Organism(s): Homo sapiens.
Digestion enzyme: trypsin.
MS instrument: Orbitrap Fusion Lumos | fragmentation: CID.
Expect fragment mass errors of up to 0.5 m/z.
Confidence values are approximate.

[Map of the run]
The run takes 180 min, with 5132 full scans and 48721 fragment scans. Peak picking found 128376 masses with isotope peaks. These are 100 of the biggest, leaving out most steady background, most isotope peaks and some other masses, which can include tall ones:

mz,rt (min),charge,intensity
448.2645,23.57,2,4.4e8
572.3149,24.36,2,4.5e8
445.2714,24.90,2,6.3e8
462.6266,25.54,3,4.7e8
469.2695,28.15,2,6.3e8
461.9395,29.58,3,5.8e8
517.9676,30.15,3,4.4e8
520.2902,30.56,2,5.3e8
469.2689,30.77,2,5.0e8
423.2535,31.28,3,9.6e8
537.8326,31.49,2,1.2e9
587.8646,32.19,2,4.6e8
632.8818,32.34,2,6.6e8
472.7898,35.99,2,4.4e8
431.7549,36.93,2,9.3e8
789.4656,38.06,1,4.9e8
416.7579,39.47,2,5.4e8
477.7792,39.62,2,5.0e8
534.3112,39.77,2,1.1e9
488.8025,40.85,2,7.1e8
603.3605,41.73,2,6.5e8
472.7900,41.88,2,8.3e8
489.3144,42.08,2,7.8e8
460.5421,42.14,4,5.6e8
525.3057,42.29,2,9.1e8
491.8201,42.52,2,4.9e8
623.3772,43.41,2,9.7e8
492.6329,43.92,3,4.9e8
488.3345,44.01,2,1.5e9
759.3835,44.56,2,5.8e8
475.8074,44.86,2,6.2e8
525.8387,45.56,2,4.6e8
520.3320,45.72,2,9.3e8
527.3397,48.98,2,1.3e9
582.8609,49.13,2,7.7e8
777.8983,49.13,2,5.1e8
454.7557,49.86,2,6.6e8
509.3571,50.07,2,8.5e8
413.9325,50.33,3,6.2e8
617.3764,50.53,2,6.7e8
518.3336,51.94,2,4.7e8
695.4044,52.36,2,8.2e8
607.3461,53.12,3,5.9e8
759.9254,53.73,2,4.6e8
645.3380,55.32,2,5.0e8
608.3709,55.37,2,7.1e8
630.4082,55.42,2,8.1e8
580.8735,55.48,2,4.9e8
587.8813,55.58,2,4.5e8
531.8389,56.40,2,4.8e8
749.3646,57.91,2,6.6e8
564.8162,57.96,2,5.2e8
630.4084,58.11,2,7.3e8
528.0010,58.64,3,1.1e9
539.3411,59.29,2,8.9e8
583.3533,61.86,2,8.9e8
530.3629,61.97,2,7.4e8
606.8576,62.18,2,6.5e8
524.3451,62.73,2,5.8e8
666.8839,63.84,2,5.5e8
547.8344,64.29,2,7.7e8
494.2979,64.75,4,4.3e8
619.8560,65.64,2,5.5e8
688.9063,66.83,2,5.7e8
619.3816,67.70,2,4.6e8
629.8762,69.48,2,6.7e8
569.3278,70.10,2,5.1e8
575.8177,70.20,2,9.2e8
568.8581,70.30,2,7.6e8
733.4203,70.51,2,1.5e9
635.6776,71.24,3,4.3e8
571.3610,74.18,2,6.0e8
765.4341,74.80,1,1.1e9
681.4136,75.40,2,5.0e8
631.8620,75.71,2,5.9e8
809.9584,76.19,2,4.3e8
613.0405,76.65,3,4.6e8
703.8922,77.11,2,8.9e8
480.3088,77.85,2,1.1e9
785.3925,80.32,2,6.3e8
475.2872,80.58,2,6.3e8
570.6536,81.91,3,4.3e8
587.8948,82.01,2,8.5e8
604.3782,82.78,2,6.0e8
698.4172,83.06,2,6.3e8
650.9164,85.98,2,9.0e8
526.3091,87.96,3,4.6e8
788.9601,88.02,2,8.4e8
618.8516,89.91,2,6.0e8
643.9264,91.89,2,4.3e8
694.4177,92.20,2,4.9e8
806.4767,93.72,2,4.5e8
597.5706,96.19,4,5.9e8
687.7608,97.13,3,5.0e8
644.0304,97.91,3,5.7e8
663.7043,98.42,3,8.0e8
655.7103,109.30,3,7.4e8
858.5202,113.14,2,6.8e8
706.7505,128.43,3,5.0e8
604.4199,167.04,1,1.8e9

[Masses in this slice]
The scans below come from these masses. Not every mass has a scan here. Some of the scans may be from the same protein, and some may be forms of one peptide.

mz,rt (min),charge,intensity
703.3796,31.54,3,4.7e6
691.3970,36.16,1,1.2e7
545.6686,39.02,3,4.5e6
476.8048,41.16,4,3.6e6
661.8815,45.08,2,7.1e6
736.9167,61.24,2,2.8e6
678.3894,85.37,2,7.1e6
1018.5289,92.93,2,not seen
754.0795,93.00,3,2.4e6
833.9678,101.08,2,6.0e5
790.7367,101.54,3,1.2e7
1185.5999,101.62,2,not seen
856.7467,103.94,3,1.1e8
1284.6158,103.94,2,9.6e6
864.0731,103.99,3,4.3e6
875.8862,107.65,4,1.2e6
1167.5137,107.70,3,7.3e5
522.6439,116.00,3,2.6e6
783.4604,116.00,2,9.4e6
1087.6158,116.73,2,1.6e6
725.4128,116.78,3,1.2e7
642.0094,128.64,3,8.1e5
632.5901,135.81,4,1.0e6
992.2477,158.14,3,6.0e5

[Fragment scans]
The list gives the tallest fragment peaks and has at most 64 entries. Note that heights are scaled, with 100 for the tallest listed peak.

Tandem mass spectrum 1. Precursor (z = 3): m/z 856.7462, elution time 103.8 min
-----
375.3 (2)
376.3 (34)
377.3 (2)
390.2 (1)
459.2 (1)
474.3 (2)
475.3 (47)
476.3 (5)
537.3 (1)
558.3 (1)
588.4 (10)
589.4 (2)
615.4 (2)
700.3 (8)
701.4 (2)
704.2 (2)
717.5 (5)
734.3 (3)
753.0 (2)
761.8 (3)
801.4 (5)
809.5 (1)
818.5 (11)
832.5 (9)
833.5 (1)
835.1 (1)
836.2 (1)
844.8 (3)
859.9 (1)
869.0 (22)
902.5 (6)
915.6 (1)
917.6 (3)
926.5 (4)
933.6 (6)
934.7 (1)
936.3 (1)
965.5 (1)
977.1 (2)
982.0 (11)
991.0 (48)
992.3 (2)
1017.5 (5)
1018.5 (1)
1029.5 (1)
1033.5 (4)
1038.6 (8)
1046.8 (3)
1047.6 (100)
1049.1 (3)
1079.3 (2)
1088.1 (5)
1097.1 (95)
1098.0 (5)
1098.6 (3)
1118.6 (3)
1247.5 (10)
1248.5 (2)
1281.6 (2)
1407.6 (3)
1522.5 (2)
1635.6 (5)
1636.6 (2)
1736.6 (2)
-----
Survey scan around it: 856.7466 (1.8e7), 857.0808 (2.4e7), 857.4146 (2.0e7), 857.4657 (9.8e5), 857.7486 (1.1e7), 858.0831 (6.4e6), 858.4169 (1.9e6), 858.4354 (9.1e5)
Best hit: [TMT6plex]-C[Carbamidomethyl]FYTTDTEC[Carbamidomethyl]DLTDEIVK[TMT6plex] (prob. 0.99)
What each peak is: [(376.3, "y1"), (475.3, "y2"), (588.4, "y3"), (717.5, "y4"), (832.5, "y5"), (933.6, "y6"), (390.2, "b1"), (537.3, "b2"), (700.3, "b3"), (801.4, "b4"), (902.5, "b5"), (1017.5, "b6"), (1118.6, "b7"), (1247.5, "b8"), (1407.6, "b9"), (1522.5, "b10"), (761.8, "b10^2"), (1635.6, "b11"), (818.5, "b11^2"), (869.0, "b12^2"), (991.0, "b14^2"), (1047.6, "b15^2"), (1097.1, "b16^2"), (917.6, "b13-H2O^2"), (982.0, "b14-H2O^2"), (1038.6, "b15-H2O^2"), (1088.1, "b16-H2O^2"), (377.3, "y1 isotope"), (476.3, "y2 isotope"), (589.4, "y3 isotope"), (701.4, "b3 isotope"), (833.5, "y5 isotope"), (934.7, "y6 isotope"), (1018.5, "b6 isotope"), (1248.5, "b8 isotope"), (1636.6, "b11 isotope")]

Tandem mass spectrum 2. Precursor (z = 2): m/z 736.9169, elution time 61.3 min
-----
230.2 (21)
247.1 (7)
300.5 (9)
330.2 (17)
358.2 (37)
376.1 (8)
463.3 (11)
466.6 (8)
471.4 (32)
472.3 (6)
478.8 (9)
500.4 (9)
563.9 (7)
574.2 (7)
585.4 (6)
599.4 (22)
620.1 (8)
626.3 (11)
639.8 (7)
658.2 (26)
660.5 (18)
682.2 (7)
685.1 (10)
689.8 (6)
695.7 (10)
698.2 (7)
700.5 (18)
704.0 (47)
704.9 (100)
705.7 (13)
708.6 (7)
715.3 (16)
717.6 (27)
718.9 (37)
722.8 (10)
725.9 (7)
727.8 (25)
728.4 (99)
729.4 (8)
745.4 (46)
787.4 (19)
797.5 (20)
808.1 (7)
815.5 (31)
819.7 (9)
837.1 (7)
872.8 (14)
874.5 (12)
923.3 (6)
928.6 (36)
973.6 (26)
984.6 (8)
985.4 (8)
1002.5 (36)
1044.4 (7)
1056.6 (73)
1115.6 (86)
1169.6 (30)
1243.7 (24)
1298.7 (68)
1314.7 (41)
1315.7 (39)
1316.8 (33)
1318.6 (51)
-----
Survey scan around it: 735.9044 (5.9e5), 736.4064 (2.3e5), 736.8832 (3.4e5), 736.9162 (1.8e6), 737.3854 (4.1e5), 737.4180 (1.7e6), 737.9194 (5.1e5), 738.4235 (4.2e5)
Best hit: [TMT6plex]-QLQESLQIER (prob. 0.99)
What each peak is: [(745.4, "y6"), (874.5, "y7"), (1002.5, "y8"), (1115.6, "y9"), (358.2, "b1"), (471.4, "b2"), (599.4, "b3"), (815.5, "b5"), (928.6, "b6"), (1056.6, "b7"), (1169.6, "b8"), (1298.7, "b9"), (984.6, "y8-H2O"), (985.4, "y8-NH3"), (797.5, "b5-H2O"), (330.2, "a1"), (700.5, "a4"), (787.4, "a5"), (727.8, "precursor-H2O^2"), (472.3, "b2 isotope")]

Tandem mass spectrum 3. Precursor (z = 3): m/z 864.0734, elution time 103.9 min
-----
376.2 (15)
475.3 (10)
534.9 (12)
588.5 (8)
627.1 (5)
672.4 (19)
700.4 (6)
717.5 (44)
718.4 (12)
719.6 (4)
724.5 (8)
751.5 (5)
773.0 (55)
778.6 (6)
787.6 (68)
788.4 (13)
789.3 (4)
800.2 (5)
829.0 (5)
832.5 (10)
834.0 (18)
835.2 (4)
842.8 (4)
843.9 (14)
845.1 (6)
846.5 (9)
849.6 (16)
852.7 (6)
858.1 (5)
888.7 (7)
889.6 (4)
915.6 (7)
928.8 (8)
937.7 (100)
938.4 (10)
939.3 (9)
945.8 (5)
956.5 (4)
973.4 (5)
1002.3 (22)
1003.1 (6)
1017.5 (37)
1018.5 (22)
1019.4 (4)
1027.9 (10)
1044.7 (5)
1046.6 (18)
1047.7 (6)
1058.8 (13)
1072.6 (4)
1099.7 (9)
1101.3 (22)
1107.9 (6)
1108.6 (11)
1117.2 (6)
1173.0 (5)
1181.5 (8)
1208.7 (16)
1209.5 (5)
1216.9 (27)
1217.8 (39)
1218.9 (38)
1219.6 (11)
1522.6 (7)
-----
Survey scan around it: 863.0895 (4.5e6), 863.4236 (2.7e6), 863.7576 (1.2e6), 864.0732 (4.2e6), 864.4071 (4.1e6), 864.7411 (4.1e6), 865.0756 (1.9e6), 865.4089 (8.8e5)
Against scan 1, this peptide measures about 21.98 Da heavier. Recurring here: scan 1's b6, y1, y2, y3, y4 and y5. Moved by the same mass, divided by the ion's charge: scan 1's b10^2 to 773.0, b14^2 to 1002.3, b15^2 to 1058.8, b16^2 to 1107.9.
Best hit: [TMT6plex]-C[Carbamidomethyl]FYTTDTEC[Carbamidomethyl]DLTDEIVK[TMT6plex] + a sodium ion in place of a proton (+21.982 Da) (site open) (prob. 0.90)
What each peak is: [(376.2, "y1"), (475.3, "y2"), (588.5, "y3"), (717.5, "y4"), (832.5, "y5"), (1046.6, "y7"), (787.6, "y11^2"), (1027.9, "y15^2"), (1101.3, "y16^2"), (1017.5, "b6"), (773.0, "b10^2"), (937.7, "b13^2"), (1002.3, "b14^2"), (1058.8, "b15^2"), (1107.9, "b16^2"), (915.6, "y6-H2O"), (672.4, "a3"), (718.4, "y4 isotope"), (1018.5, "b6 isotope"), (1047.7, "y7 isotope")]

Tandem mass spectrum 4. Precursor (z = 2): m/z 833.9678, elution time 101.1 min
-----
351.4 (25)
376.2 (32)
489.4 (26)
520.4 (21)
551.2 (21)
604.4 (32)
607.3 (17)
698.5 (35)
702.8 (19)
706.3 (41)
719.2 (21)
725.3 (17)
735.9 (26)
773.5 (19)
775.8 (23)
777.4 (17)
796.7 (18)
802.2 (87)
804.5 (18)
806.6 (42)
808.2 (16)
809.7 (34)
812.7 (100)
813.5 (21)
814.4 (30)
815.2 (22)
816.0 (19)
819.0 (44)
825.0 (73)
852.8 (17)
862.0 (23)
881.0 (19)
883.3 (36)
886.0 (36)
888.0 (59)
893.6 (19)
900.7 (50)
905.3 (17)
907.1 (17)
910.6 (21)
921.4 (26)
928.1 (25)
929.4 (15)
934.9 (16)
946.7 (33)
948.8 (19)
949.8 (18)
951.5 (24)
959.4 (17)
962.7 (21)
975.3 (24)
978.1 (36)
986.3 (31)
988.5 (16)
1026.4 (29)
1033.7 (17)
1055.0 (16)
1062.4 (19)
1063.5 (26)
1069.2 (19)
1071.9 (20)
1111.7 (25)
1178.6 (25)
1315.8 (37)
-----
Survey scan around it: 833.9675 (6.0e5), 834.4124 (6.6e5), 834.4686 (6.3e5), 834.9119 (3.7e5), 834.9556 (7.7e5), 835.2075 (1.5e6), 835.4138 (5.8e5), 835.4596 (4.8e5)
Best hit: [TMT6plex]-ETFVEIDDLK[TMT6plex] (prob. 0.98)
What each peak is: [(376.2, "y1"), (489.4, "y2"), (604.4, "y3"), (607.3, "b3"), (706.3, "b4"), (1063.5, "b7"), (1178.6, "b8"), (825.0, "precursor-H2O^2")]

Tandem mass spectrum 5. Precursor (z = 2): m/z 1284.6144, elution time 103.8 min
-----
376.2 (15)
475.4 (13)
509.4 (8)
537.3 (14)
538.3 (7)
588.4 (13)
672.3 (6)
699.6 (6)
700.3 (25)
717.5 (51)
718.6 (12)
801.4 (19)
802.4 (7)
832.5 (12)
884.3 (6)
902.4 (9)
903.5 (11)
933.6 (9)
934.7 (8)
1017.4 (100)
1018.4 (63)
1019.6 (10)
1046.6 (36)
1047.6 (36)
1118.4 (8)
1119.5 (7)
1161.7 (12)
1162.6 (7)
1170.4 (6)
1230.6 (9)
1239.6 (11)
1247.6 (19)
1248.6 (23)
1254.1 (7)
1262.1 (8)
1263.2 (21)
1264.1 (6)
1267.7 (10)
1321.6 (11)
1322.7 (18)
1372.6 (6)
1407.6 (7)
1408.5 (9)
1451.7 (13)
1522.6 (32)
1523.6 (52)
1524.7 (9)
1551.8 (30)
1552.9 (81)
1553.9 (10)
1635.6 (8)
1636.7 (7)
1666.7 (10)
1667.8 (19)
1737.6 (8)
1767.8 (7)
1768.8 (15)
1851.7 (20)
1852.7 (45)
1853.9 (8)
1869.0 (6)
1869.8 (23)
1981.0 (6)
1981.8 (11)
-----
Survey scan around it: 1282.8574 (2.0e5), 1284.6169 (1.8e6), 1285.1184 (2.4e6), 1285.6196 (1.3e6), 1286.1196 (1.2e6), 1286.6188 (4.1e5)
Same neutral mass as scan 1, in a different charge state and at about the same time. Recurring here: scan 1's b10, b11, y1, y2, y3, y4, y5 and y6.
Best hit: [TMT6plex]-C[Carbamidomethyl]FYTTDTEC[Carbamidomethyl]DLTDEIVK[TMT6plex] (prob. 0.99)
What each peak is: [(376.2, "y1"), (475.4, "y2"), (588.4, "y3"), (717.5, "y4"), (832.5, "y5"), (933.6, "y6"), (1046.6, "y7"), (1161.7, "y8"), (1321.6, "y9"), (1551.8, "y11"), (1666.7, "y12"), (1767.8, "y13"), (1869.0, "y14"), (537.3, "b2"), (700.3, "b3"), (801.4, "b4"), (902.4, "b5"), (1017.4, "b6"), (1118.4, "b7"), (1247.6, "b8"), (1407.6, "b9"), (1522.6, "b10"), (1635.6, "b11"), (1851.7, "b13"), (1981.0, "b14"), (699.6, "y4-H2O"), (509.4, "a2"), (672.3, "a3"), (718.6, "y4 isotope"), (802.4, "b4 isotope"), (1018.4, "b6 isotope"), (1119.5, "b7 isotope"), (1162.6, "y8 isotope"), (1636.7, "b11 isotope")]

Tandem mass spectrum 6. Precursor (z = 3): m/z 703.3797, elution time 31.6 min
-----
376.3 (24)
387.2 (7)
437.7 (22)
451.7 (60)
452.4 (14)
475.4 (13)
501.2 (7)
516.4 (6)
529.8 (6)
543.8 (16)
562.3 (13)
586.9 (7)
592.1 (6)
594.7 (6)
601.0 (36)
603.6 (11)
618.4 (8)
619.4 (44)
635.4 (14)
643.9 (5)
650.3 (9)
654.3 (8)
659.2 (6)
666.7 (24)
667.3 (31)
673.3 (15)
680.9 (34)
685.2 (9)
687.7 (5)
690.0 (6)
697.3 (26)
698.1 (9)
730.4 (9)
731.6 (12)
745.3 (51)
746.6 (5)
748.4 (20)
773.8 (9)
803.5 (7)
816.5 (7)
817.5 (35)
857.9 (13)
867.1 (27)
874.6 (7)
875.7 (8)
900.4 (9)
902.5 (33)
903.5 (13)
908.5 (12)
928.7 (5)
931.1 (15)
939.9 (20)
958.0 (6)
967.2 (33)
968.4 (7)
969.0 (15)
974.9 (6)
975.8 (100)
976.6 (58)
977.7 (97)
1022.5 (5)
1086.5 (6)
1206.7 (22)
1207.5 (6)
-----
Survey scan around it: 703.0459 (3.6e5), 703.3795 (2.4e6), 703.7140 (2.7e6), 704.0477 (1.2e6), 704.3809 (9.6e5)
Best hit: [TMT6plex]-EK[TMT6plex]GEPSNC[Carbamidomethyl]EGSVK[TMT6plex] (prob. 0.99)
What each peak is: [(376.3, "y1"), (475.4, "y2"), (562.3, "y3"), (619.4, "y4"), (748.4, "y5"), (908.5, "y6"), (1022.5, "y7"), (1206.7, "y9"), (875.7, "y12^2"), (387.2, "b3^2"), (902.5, "b4"), (451.7, "b4^2"), (1086.5, "b6"), (543.8, "b6^2"), (601.0, "b7^2"), (680.9, "b8^2"), (745.3, "b9^2"), (817.5, "b11^2"), (867.1, "b12^2"), (730.4, "y5-H2O"), (857.9, "b12-H2O^2"), (874.6, "a4"), (903.5, "b4 isotope"), (1207.5, "y9 isotope")]

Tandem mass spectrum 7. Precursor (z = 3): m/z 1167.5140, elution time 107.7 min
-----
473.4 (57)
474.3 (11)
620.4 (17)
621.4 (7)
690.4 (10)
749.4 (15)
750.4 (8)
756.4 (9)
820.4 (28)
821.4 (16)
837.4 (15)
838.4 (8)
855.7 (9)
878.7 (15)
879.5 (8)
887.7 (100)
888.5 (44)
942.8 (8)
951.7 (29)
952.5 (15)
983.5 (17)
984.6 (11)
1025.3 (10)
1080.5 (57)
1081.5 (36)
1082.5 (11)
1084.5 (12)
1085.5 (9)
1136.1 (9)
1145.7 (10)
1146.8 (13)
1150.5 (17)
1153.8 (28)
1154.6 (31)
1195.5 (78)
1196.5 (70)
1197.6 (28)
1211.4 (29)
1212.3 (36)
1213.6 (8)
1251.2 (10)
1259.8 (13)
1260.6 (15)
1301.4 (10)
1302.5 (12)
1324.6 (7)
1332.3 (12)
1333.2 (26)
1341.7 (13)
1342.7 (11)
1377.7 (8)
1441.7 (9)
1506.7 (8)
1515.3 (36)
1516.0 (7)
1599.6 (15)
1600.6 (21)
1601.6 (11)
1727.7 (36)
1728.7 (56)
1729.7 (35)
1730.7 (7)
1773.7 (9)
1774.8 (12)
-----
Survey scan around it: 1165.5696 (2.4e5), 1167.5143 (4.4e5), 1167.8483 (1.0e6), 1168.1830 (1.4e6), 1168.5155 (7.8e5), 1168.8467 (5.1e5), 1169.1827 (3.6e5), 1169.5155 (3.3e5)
Best hit: [TMT6plex]-GC[Carbamidomethyl]QDFGWDPC[Carbamidomethyl]FQPDGYEQTYAEM[Oxidation]PK[TMT6plex] (prob. 0.99)
What each peak is: [(473.4, "y2"), (620.4, "y3"), (749.4, "y4"), (820.4, "y5"), (983.5, "y6"), (1084.5, "y7"), (1341.7, "y9"), (1773.7, "y13"), (887.7, "y13^2"), (951.7, "y14^2"), (1025.3, "y15^2"), (1153.8, "y17^2"), (1211.4, "y18^2"), (690.4, "b4"), (837.4, "b5"), (1195.5, "b8"), (1599.6, "b11"), (1727.7, "b12"), (1259.8, "b19^2"), (1136.1, "b17-H2O^2"), (1080.5, "b7 or b16^2"), (474.3, "y2 isotope"), (621.4, "y3 isotope"), (750.4, "y4 isotope"), (821.4, "y5 isotope"), (838.4, "b5 isotope"), (984.6, "y6 isotope"), (1085.5, "y7 isotope"), (1196.5, "b8 isotope"), (1342.7, "y9 isotope"), (1774.8, "y13 isotope")]

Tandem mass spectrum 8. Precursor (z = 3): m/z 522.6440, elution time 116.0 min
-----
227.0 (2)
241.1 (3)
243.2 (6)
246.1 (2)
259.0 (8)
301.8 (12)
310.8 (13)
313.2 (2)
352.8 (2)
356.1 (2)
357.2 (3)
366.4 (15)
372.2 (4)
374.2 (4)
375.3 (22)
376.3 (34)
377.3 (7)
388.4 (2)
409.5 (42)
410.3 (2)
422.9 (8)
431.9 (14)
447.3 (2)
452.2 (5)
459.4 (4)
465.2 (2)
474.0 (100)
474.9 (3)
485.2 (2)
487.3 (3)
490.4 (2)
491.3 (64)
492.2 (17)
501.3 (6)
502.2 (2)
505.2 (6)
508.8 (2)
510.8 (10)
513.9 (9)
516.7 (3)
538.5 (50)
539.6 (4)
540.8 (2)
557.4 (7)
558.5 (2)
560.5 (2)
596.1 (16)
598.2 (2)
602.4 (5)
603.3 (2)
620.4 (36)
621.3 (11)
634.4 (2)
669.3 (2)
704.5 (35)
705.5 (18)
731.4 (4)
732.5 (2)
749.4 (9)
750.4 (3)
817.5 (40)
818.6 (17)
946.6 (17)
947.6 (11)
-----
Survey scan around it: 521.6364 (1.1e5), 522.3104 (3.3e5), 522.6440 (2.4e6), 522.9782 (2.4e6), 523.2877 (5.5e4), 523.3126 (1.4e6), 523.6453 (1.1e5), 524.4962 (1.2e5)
Best hit: [TMT6plex]-ITLFLEEDK[TMT6plex] (prob. 0.99)
What each peak is: [(376.3, "y1"), (491.3, "y2"), (246.1, "y2^2"), (620.4, "y3"), (310.8, "y3^2"), (749.4, "y4"), (375.3, "y4^2"), (431.9, "y5^2"), (505.2, "y6^2"), (557.4, "b3"), (704.5, "b4"), (352.8, "b4^2"), (817.5, "b5"), (409.5, "b5^2"), (946.6, "b6"), (474.0, "b6^2"), (538.5, "b7^2"), (596.1, "b8^2"), (602.4, "y3-H2O"), (731.4, "y4-H2O"), (366.4, "y4-H2O^2"), (377.3, "y1 isotope"), (492.2, "y2 isotope"), (558.5, "b3 isotope"), (603.3, "y3-H2O isotope"), (621.3, "y3 isotope"), (705.5, "b4 isotope"), (732.5, "y4-H2O isotope"), (750.4, "y4 isotope"), (818.6, "b5 isotope"), (947.6, "b6 isotope")]

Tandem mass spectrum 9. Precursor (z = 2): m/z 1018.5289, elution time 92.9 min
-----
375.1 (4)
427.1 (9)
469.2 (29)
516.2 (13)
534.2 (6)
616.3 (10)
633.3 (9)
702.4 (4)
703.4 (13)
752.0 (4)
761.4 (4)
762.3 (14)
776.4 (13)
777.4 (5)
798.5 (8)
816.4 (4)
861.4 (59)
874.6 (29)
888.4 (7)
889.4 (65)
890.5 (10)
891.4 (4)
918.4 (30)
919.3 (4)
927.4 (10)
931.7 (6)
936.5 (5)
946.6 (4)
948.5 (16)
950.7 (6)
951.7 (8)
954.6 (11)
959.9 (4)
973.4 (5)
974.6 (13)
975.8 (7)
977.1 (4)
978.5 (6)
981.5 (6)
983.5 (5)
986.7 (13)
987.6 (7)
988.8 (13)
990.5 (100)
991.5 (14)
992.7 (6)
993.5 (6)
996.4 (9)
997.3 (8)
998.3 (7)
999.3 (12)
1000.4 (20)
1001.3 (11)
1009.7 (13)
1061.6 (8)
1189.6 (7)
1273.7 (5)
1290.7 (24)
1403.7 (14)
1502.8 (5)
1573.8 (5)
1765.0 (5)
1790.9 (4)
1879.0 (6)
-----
Best hit: [Acetyl]-MDSSAVITQISK[TMT6plex]EEAR (prob. 0.99)
What each peak is: [(375.1, "y3"), (861.4, "y5"), (948.5, "y6"), (1061.6, "y7"), (1189.6, "y8"), (1290.7, "y9"), (1403.7, "y10"), (702.4, "y10^2"), (1502.8, "y11"), (752.0, "y11^2"), (1573.8, "y12"), (874.6, "y14^2"), (534.2, "b5"), (633.3, "b6"), (1790.9, "b14"), (1273.7, "y9-NH3"), (516.2, "b5-H2O"), (1009.7, "precursor-H2O^2")]

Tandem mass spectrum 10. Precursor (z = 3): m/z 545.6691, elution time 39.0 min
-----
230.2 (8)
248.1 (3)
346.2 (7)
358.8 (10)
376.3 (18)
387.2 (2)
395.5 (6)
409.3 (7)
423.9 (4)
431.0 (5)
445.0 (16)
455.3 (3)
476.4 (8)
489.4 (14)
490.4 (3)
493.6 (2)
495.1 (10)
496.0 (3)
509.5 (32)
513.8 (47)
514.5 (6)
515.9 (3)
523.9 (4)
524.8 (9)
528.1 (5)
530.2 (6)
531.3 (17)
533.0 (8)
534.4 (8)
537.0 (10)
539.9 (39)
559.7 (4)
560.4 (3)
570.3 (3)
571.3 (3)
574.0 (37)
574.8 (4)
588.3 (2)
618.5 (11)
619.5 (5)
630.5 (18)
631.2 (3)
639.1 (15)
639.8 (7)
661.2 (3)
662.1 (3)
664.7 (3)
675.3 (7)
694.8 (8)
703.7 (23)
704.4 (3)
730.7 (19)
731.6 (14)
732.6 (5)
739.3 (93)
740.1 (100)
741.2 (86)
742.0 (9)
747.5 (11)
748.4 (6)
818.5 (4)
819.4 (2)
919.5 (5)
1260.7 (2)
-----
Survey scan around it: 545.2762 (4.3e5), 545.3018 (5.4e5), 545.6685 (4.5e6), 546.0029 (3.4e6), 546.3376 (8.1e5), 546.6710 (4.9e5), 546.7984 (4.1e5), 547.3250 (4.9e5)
Best hit: [TMT6plex]-EK[TMT6plex]TAEEIK[TMT6plex] (prob. 0.99)
What each peak is: [(376.3, "y1"), (489.4, "y2"), (618.5, "y3"), (747.5, "y4"), (818.5, "y5"), (919.5, "y6"), (639.1, "y7^2"), (358.8, "b2^2"), (445.0, "b4^2"), (509.5, "b5^2"), (574.0, "b6^2"), (630.5, "b7^2"), (539.9, "precursor-H2O^3"), (490.4, "y2 isotope"), (619.5, "y3 isotope"), (748.4, "y4 isotope"), (819.4, "y5 isotope")]

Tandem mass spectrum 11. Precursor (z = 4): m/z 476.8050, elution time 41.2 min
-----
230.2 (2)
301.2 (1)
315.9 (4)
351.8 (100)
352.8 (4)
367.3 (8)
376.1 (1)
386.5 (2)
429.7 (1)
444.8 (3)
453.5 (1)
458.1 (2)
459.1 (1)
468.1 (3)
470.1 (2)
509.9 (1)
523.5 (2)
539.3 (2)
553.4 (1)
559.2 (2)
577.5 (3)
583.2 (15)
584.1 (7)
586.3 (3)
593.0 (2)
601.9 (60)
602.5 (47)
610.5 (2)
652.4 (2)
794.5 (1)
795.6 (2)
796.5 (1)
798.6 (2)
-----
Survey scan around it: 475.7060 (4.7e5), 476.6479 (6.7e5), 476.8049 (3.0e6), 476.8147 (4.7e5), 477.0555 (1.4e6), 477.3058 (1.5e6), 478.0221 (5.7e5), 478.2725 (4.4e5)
Best hit: [TMT6plex]-K[TMT6plex]DPSGLDK[TMT6plex]K[TMT6plex] (prob. 0.85)
What each peak is: [(367.3, "y2^2"), (601.9, "y7^2"), (351.8, "b2^2"), (586.3, "b7^2"), (593.0, "y7-H2O^2"), (577.5, "b7-H2O^2")]

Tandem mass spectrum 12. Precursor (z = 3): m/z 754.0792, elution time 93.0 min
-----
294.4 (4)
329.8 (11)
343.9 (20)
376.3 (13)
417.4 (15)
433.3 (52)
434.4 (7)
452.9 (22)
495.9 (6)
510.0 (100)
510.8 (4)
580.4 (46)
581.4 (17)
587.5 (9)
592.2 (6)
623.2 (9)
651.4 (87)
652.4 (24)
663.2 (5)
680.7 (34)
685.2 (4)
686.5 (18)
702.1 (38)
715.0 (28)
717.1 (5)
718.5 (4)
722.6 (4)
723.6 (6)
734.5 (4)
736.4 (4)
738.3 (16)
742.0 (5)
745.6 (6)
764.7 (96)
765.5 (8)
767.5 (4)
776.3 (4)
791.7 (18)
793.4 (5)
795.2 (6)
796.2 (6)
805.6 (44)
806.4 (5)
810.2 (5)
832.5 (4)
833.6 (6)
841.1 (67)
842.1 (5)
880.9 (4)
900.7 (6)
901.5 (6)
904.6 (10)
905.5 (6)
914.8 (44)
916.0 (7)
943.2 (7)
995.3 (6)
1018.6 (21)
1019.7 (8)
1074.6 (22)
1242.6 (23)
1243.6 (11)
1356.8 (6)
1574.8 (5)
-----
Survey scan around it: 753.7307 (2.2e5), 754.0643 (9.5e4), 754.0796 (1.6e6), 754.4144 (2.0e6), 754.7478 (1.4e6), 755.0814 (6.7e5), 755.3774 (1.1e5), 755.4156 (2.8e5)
Best hit: [TMT6plex]-K[TMT6plex]VFANPEDC[Trioxidation]VAFGK[TMT6plex] (prob. 0.85)
What each peak is: [(376.3, "y1"), (433.3, "y2"), (580.4, "y3"), (651.4, "y4"), (901.5, "y6"), (1242.6, "y9"), (1574.8, "y12"), (587.5, "b1"), (294.4, "b1^2"), (686.5, "b2"), (343.9, "b2^2"), (833.6, "b3"), (417.4, "b3^2"), (904.6, "b4"), (452.9, "b4^2"), (1018.6, "b5"), (510.0, "b5^2"), (623.2, "b7^2"), (680.7, "b8^2"), (841.1, "b11^2"), (914.8, "b12^2"), (943.2, "b13^2"), (805.6, "b10^2 or a3"), (434.4, "y2 isotope"), (581.4, "y3 isotope"), (652.4, "y4 isotope"), (1019.7, "b5 isotope"), (1243.6, "y9 isotope")]

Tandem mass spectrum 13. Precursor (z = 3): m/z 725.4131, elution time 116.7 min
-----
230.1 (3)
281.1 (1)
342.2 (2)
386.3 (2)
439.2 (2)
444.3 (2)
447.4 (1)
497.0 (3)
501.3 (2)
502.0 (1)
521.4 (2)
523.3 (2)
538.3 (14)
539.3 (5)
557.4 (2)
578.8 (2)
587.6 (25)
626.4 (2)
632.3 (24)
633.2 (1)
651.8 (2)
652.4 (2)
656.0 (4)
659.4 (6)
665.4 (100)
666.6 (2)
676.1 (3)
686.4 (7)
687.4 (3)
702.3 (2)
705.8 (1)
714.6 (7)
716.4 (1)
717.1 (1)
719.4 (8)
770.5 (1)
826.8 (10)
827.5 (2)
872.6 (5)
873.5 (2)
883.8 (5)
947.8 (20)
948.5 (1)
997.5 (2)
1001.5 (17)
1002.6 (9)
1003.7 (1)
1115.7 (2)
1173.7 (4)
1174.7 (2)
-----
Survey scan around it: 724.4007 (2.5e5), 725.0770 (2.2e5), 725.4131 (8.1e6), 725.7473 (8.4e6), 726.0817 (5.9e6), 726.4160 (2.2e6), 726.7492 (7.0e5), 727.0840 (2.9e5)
Best hit: [TMT6plex]-TILEWEPK[TMT6plex]PVNQVY (prob. 0.99)
What each peak is: [(719.4, "y6"), (1173.7, "y8"), (587.6, "y8^2"), (651.8, "y9^2"), (557.4, "b3"), (686.4, "b4"), (872.6, "b5"), (1001.5, "b6"), (501.3, "b6^2"), (826.8, "b10^2"), (883.8, "b11^2"), (947.8, "b12^2"), (665.4, "b13^3"), (687.4, "b4 isotope"), (873.5, "b5 isotope"), (1002.6, "b6 isotope"), (1174.7, "y8 isotope")]

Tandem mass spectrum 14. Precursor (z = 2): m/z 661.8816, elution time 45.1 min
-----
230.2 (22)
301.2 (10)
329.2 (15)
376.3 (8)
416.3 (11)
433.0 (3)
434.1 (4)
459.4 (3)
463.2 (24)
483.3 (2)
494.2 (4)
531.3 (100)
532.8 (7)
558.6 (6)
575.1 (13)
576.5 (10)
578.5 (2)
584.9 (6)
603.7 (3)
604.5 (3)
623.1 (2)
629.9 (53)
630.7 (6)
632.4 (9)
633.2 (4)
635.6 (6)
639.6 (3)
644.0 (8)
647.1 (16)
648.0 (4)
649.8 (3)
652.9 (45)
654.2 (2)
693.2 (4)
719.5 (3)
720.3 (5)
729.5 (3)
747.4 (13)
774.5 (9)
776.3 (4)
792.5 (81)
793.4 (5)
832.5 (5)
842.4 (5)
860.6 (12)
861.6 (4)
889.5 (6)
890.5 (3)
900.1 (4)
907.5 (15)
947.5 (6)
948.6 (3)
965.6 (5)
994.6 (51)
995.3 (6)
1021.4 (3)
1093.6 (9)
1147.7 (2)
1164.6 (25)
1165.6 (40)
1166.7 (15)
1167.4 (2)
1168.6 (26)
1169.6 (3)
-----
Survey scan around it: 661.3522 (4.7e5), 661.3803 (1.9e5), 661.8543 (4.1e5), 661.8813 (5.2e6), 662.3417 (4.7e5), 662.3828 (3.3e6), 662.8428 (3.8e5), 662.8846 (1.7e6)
Best hit: [TMT6plex]-VSDESLSK[TMT6plex] (prob. 0.99)
What each peak is: [(376.3, "y1"), (463.2, "y2"), (576.5, "y3"), (792.5, "y5"), (907.5, "y6"), (994.6, "y7"), (329.2, "b1"), (416.3, "b2"), (531.3, "b3"), (747.4, "b5"), (860.6, "b6"), (947.5, "b7"), (774.5, "y5-H2O"), (889.5, "y6-H2O"), (729.5, "b5-H2O"), (842.4, "b6-H2O"), (301.2, "a1"), (632.4, "a4"), (719.5, "a5"), (832.5, "a6"), (652.9, "precursor-H2O^2"), (793.4, "y5 isotope"), (861.6, "b6 isotope"), (948.6, "b7 isotope")]

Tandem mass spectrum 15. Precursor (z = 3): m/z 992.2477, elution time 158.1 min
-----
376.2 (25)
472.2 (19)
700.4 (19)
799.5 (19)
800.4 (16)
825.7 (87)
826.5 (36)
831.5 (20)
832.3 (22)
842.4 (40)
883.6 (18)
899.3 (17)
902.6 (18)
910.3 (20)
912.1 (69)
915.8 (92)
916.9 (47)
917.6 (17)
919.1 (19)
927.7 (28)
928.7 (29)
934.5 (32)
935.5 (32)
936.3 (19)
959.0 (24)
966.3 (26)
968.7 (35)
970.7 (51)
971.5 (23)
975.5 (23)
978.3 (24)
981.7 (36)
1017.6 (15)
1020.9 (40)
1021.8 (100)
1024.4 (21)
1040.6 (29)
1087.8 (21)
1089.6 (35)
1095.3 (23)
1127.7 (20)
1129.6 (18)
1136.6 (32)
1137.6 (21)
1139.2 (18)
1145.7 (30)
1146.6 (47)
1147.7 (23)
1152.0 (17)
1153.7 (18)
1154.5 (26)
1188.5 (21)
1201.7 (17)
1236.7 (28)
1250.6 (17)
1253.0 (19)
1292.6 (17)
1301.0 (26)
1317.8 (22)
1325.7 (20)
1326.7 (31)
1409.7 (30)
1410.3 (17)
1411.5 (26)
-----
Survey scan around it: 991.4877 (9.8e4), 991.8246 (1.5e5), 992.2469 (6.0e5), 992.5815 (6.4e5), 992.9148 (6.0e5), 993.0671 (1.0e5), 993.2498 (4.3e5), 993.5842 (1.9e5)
Best hit: [TMT6plex]-LEEVVQILGDK[TMT6plex]FPC[Carbamidomethyl]TLVAQK[TMT6plex] (prob. 0.99)
What each peak is: [(376.2, "y1"), (1145.7, "y8"), (1292.6, "y9"), (825.7, "y10^2"), (472.2, "b2"), (700.4, "b4"), (799.5, "b5"), (927.7, "b6"), (1040.6, "b7"), (1153.7, "b8"), (1325.7, "b10"), (842.4, "b11^2"), (915.8, "b12^2"), (1236.7, "b18^2"), (1127.7, "y8-H2O")]

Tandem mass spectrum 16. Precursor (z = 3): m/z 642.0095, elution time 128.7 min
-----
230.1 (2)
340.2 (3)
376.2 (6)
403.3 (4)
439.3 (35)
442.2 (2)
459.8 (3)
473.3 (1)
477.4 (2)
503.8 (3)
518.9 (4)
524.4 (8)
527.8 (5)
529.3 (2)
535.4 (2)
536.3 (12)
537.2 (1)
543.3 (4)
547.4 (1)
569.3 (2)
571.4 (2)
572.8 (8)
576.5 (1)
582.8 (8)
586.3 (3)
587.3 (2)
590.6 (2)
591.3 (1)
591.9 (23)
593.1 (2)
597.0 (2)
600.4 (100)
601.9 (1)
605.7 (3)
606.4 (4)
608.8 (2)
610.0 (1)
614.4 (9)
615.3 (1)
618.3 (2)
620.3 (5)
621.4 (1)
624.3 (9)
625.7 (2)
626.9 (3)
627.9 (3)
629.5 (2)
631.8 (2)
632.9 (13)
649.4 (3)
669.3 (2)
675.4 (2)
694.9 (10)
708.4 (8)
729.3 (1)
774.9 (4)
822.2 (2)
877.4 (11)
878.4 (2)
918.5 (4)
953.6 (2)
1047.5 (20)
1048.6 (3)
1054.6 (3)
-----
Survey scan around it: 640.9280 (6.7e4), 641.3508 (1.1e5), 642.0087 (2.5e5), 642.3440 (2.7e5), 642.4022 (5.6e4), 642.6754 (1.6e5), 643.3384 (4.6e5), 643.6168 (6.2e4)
Best hit: [TMT6plex]-MAEFPLEPMLC[Carbamidomethyl]K[TMT6plex] (prob. 0.99)
What each peak is: [(376.2, "y1"), (536.3, "y2"), (649.4, "y3"), (877.4, "y5"), (439.3, "y5^2"), (503.8, "y6^2"), (708.4, "b4"), (918.5, "b6"), (459.8, "b6^2"), (1047.5, "b7"), (524.4, "b7^2"), (572.8, "b8^2"), (694.9, "b10^2"), (774.9, "b11^2"), (543.3, "b3-H2O"), (537.2, "y2 isotope"), (878.4, "y5 isotope"), (1048.6, "b7 isotope")]

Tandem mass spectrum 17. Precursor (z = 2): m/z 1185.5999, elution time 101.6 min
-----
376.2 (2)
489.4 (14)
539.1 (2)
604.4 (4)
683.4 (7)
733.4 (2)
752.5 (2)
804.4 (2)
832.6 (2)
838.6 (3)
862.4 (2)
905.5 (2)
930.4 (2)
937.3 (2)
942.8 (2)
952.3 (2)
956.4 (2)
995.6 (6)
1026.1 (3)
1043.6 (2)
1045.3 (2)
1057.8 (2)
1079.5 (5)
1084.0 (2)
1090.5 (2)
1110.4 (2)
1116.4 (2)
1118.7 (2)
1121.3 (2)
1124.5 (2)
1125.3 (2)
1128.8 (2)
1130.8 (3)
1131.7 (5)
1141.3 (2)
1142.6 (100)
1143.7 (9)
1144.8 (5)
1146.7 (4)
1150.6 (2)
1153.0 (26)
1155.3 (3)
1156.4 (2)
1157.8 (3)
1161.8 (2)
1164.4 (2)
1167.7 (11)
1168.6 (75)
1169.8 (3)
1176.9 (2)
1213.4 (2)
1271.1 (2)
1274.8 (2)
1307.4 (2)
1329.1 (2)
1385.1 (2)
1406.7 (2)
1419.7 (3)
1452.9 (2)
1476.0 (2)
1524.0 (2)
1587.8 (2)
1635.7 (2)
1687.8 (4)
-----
Best hit: [TMT6plex]-SAYALC[Carbamidomethyl]TFALSTGDPSQPVR (prob. 0.90)
What each peak is: [(683.4, "y6"), (1635.7, "y15"), (1687.8, "b14"), (838.6, "y8-NH3"), (604.4, "b4-H2O")]

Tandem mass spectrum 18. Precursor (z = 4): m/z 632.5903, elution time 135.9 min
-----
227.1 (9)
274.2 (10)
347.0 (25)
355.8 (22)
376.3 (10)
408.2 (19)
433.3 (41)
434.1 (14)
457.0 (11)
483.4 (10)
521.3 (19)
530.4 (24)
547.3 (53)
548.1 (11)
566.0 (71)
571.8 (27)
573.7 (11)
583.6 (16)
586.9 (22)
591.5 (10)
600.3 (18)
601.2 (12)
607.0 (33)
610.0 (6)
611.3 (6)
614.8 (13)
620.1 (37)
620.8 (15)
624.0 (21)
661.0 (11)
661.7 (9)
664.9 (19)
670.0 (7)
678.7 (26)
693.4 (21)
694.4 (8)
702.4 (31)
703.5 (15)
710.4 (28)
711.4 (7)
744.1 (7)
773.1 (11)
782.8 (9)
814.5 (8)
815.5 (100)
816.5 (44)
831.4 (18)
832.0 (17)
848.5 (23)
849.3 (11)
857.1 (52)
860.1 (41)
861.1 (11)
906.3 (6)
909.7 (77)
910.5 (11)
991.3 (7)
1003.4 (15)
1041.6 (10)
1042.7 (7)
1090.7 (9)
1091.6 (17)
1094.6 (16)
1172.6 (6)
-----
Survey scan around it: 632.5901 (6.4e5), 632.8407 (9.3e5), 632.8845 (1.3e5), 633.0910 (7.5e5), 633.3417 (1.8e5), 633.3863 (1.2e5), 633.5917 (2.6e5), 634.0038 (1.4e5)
Best hit: [TMT6plex]-DMIILPEMVGSM[Oxidation]VGVYNGK[TMT6plex] (prob. 0.98)
What each peak is: [(376.3, "y1"), (433.3, "y2"), (547.3, "y3"), (274.2, "y3^2"), (710.4, "y4"), (355.8, "y4^2"), (483.4, "y7^2"), (600.3, "y9^2"), (678.7, "y11^2"), (744.1, "y12^2"), (857.1, "y14^2"), (702.4, "b4"), (815.5, "b5"), (1041.6, "b7"), (1172.6, "b8"), (664.9, "b10^2"), (831.4, "b13^2"), (860.1, "b14^2"), (909.7, "b15^2"), (991.3, "b16^2"), (693.4, "y4-NH3"), (1094.6, "y8-H2O"), (773.1, "b12-H2O^2"), (434.1, "y2 isotope"), (548.1, "y3 isotope"), (694.4, "y4-NH3 isotope"), (703.5, "b4 isotope"), (711.4, "y4 isotope"), (816.5, "b5 isotope"), (1042.7, "b7 isotope")]

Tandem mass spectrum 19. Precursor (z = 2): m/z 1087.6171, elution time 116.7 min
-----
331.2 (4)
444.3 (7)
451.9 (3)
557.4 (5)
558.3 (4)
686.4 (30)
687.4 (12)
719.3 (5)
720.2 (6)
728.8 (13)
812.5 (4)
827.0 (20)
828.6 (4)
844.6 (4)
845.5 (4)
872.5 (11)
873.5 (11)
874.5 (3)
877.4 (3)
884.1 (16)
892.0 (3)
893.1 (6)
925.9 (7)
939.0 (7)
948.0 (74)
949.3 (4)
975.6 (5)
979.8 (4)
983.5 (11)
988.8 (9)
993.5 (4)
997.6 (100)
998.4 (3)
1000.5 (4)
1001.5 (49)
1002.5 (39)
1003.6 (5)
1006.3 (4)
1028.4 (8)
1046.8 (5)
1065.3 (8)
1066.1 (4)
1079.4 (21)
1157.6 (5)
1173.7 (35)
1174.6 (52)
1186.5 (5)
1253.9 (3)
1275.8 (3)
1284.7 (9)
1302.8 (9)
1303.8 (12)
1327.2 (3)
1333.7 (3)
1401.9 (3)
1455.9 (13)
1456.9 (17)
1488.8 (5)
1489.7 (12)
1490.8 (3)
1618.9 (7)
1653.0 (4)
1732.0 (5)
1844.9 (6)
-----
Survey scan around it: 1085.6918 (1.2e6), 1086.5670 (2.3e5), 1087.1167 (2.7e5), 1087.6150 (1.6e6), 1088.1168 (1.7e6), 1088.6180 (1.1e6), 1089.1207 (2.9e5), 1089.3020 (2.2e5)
The same neutral mass as scan 13, at another charge and at about the same time. Recurring here: that scan's b3, b4, b5, b6, b10^2, b12^2, y6 and y8.
Best hit: [TMT6plex]-TILEWEPK[TMT6plex]PVNQVY (prob. 0.99)
What each peak is: [(719.3, "y6"), (1173.7, "y8"), (1302.8, "y9"), (1488.8, "y10"), (331.2, "b1"), (444.3, "b2"), (557.4, "b3"), (686.4, "b4"), (872.5, "b5"), (1001.5, "b6"), (1455.9, "b8"), (728.8, "b8^2"), (827.0, "b10^2"), (948.0, "b12^2"), (1284.7, "y9-H2O"), (983.5, "b6-H2O"), (844.6, "a5"), (687.4, "b4 isotope"), (1002.5, "b6 isotope")]

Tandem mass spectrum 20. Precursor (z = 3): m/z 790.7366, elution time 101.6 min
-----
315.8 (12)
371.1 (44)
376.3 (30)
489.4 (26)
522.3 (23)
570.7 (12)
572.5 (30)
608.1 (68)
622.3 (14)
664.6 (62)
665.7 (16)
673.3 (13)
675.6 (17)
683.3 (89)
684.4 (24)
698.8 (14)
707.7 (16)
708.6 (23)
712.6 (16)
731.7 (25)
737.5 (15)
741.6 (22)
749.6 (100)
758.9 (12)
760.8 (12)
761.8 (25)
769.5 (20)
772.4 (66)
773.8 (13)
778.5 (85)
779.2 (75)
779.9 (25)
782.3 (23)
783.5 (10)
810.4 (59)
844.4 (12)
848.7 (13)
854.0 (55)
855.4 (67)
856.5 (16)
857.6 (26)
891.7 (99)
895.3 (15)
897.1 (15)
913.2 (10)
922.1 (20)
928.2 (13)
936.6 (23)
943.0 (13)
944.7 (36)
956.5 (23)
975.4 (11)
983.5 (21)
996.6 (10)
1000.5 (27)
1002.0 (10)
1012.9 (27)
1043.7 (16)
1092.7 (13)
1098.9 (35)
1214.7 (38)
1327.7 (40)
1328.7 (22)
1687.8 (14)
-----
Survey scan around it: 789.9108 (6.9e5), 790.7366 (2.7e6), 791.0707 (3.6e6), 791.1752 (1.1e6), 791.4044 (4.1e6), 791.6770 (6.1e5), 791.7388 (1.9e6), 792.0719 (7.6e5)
Best hit: [TMT6plex]-SAYALC[Carbamidomethyl]TFALSTGDPSQPVR (prob. 0.90)
What each peak is: [(371.1, "y3"), (683.3, "y6"), (855.4, "y8"), (956.5, "y9"), (1043.7, "y10"), (522.3, "y10^2"), (622.3, "b4"), (895.3, "b6"), (996.6, "b7"), (572.5, "b8^2"), (1214.7, "b9"), (1327.7, "b10"), (664.6, "b10^2"), (707.7, "b11^2"), (758.9, "b12^2"), (1687.8, "b14"), (844.4, "b14^2"), (936.6, "b16^2"), (1000.5, "b17^2"), (1098.9, "b19^2"), (698.8, "b11-H2O^2"), (749.6, "b12-H2O^2"), (684.4, "y6 isotope"), (856.5, "y8 isotope"), (1328.7, "b10 isotope")]

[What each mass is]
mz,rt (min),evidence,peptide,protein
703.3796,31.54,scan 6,[TMT6plex]-EK[TMT6plex]GEPSNC[Carbamidomethyl]EGSVK[TMT6plex],CENPE
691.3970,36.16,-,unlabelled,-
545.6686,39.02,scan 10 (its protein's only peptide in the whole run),[TMT6plex]-EK[TMT6plex]TAEEIK[TMT6plex],ATPAF1 (rests on one peptide)
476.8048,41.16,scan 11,[TMT6plex]-K[TMT6plex]DPSGLDK[TMT6plex]K[TMT6plex],ANLN
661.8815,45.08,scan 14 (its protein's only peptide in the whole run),[TMT6plex]-VSDESLSK[TMT6plex],SLC20A2 (rests on one peptide)
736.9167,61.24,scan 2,[TMT6plex]-QLQESLQIER,CENPE
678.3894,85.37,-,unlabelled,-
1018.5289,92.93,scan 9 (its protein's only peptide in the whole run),[Acetyl]-MDSSAVITQISK[TMT6plex]EEAR,CTDSP1 (rests on one peptide)
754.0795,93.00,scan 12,[TMT6plex]-K[TMT6plex]VFANPEDC[Trioxidation]VAFGK[TMT6plex],MGST1
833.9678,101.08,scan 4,[TMT6plex]-ETFVEIDDLK[TMT6plex],EIF3J
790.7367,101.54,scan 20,[TMT6plex]-SAYALC[Carbamidomethyl]TFALSTGDPSQPVR,ITPA
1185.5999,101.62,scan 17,[TMT6plex]-SAYALC[Carbamidomethyl]TFALSTGDPSQPVR,ITPA
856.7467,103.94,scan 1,[TMT6plex]-C[Carbamidomethyl]FYTTDTEC[Carbamidomethyl]DLTDEIVK[TMT6plex],F3
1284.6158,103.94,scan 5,[TMT6plex]-C[Carbamidomethyl]FYTTDTEC[Carbamidomethyl]DLTDEIVK[TMT6plex],F3
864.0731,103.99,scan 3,[TMT6plex]-C[Carbamidomethyl]FYTTDTEC[Carbamidomethyl]DLTDEIVK[TMT6plex] with a sodium ion in place of a proton (+21.982 Da); the site is not settled,F3
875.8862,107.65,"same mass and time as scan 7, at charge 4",[TMT6plex]-GC[Carbamidomethyl]QDFGWDPC[Carbamidomethyl]FQPDGYEQTYAEM[Oxidation]PK[TMT6plex],ITPA
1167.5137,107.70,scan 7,[TMT6plex]-GC[Carbamidomethyl]QDFGWDPC[Carbamidomethyl]FQPDGYEQTYAEM[Oxidation]PK[TMT6plex],ITPA
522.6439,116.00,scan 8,[TMT6plex]-ITLFLEEDK[TMT6plex],ANLN
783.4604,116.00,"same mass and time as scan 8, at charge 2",[TMT6plex]-ITLFLEEDK[TMT6plex],ANLN
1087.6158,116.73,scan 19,[TMT6plex]-TILEWEPK[TMT6plex]PVNQVY,F3
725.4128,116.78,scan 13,[TMT6plex]-TILEWEPK[TMT6plex]PVNQVY,F3
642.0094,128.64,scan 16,[TMT6plex]-MAEFPLEPMLC[Carbamidomethyl]K[TMT6plex],DHX8
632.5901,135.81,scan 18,[TMT6plex]-DMIILPEMVGSM[Oxidation]VGVYNGK[TMT6plex],RPS15
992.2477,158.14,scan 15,[TMT6plex]-LEEVVQILGDK[TMT6plex]FPC[Carbamidomethyl]TLVAQK[TMT6plex],ITPA

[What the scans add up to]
- Scans 1, 3, 5, 13 and 19: 2 peptides of Tissue factor (F3, P13726). These scans cover residues 53-66 and 81-97 of its 295 residues.
- Scans 2 and 6: 2 peptides of Centromere-associated protein E (CENPE, Q02224). These scans cover residues 215-227 and 936-945 of its 2701 residues.
- Scans 7, 15, 17 and 20: 3 peptides of Inosine triphosphate pyrophosphatase (ITPA, Q9BY32). These scans cover residues 20-39, 111-130 and 145-169 of its 194 residues.
- Scans 8 and 11: 2 peptides of Anillin (ANLN, Q9NQW6). These scans cover residues 522-530 and 888-896 of its 1124 residues.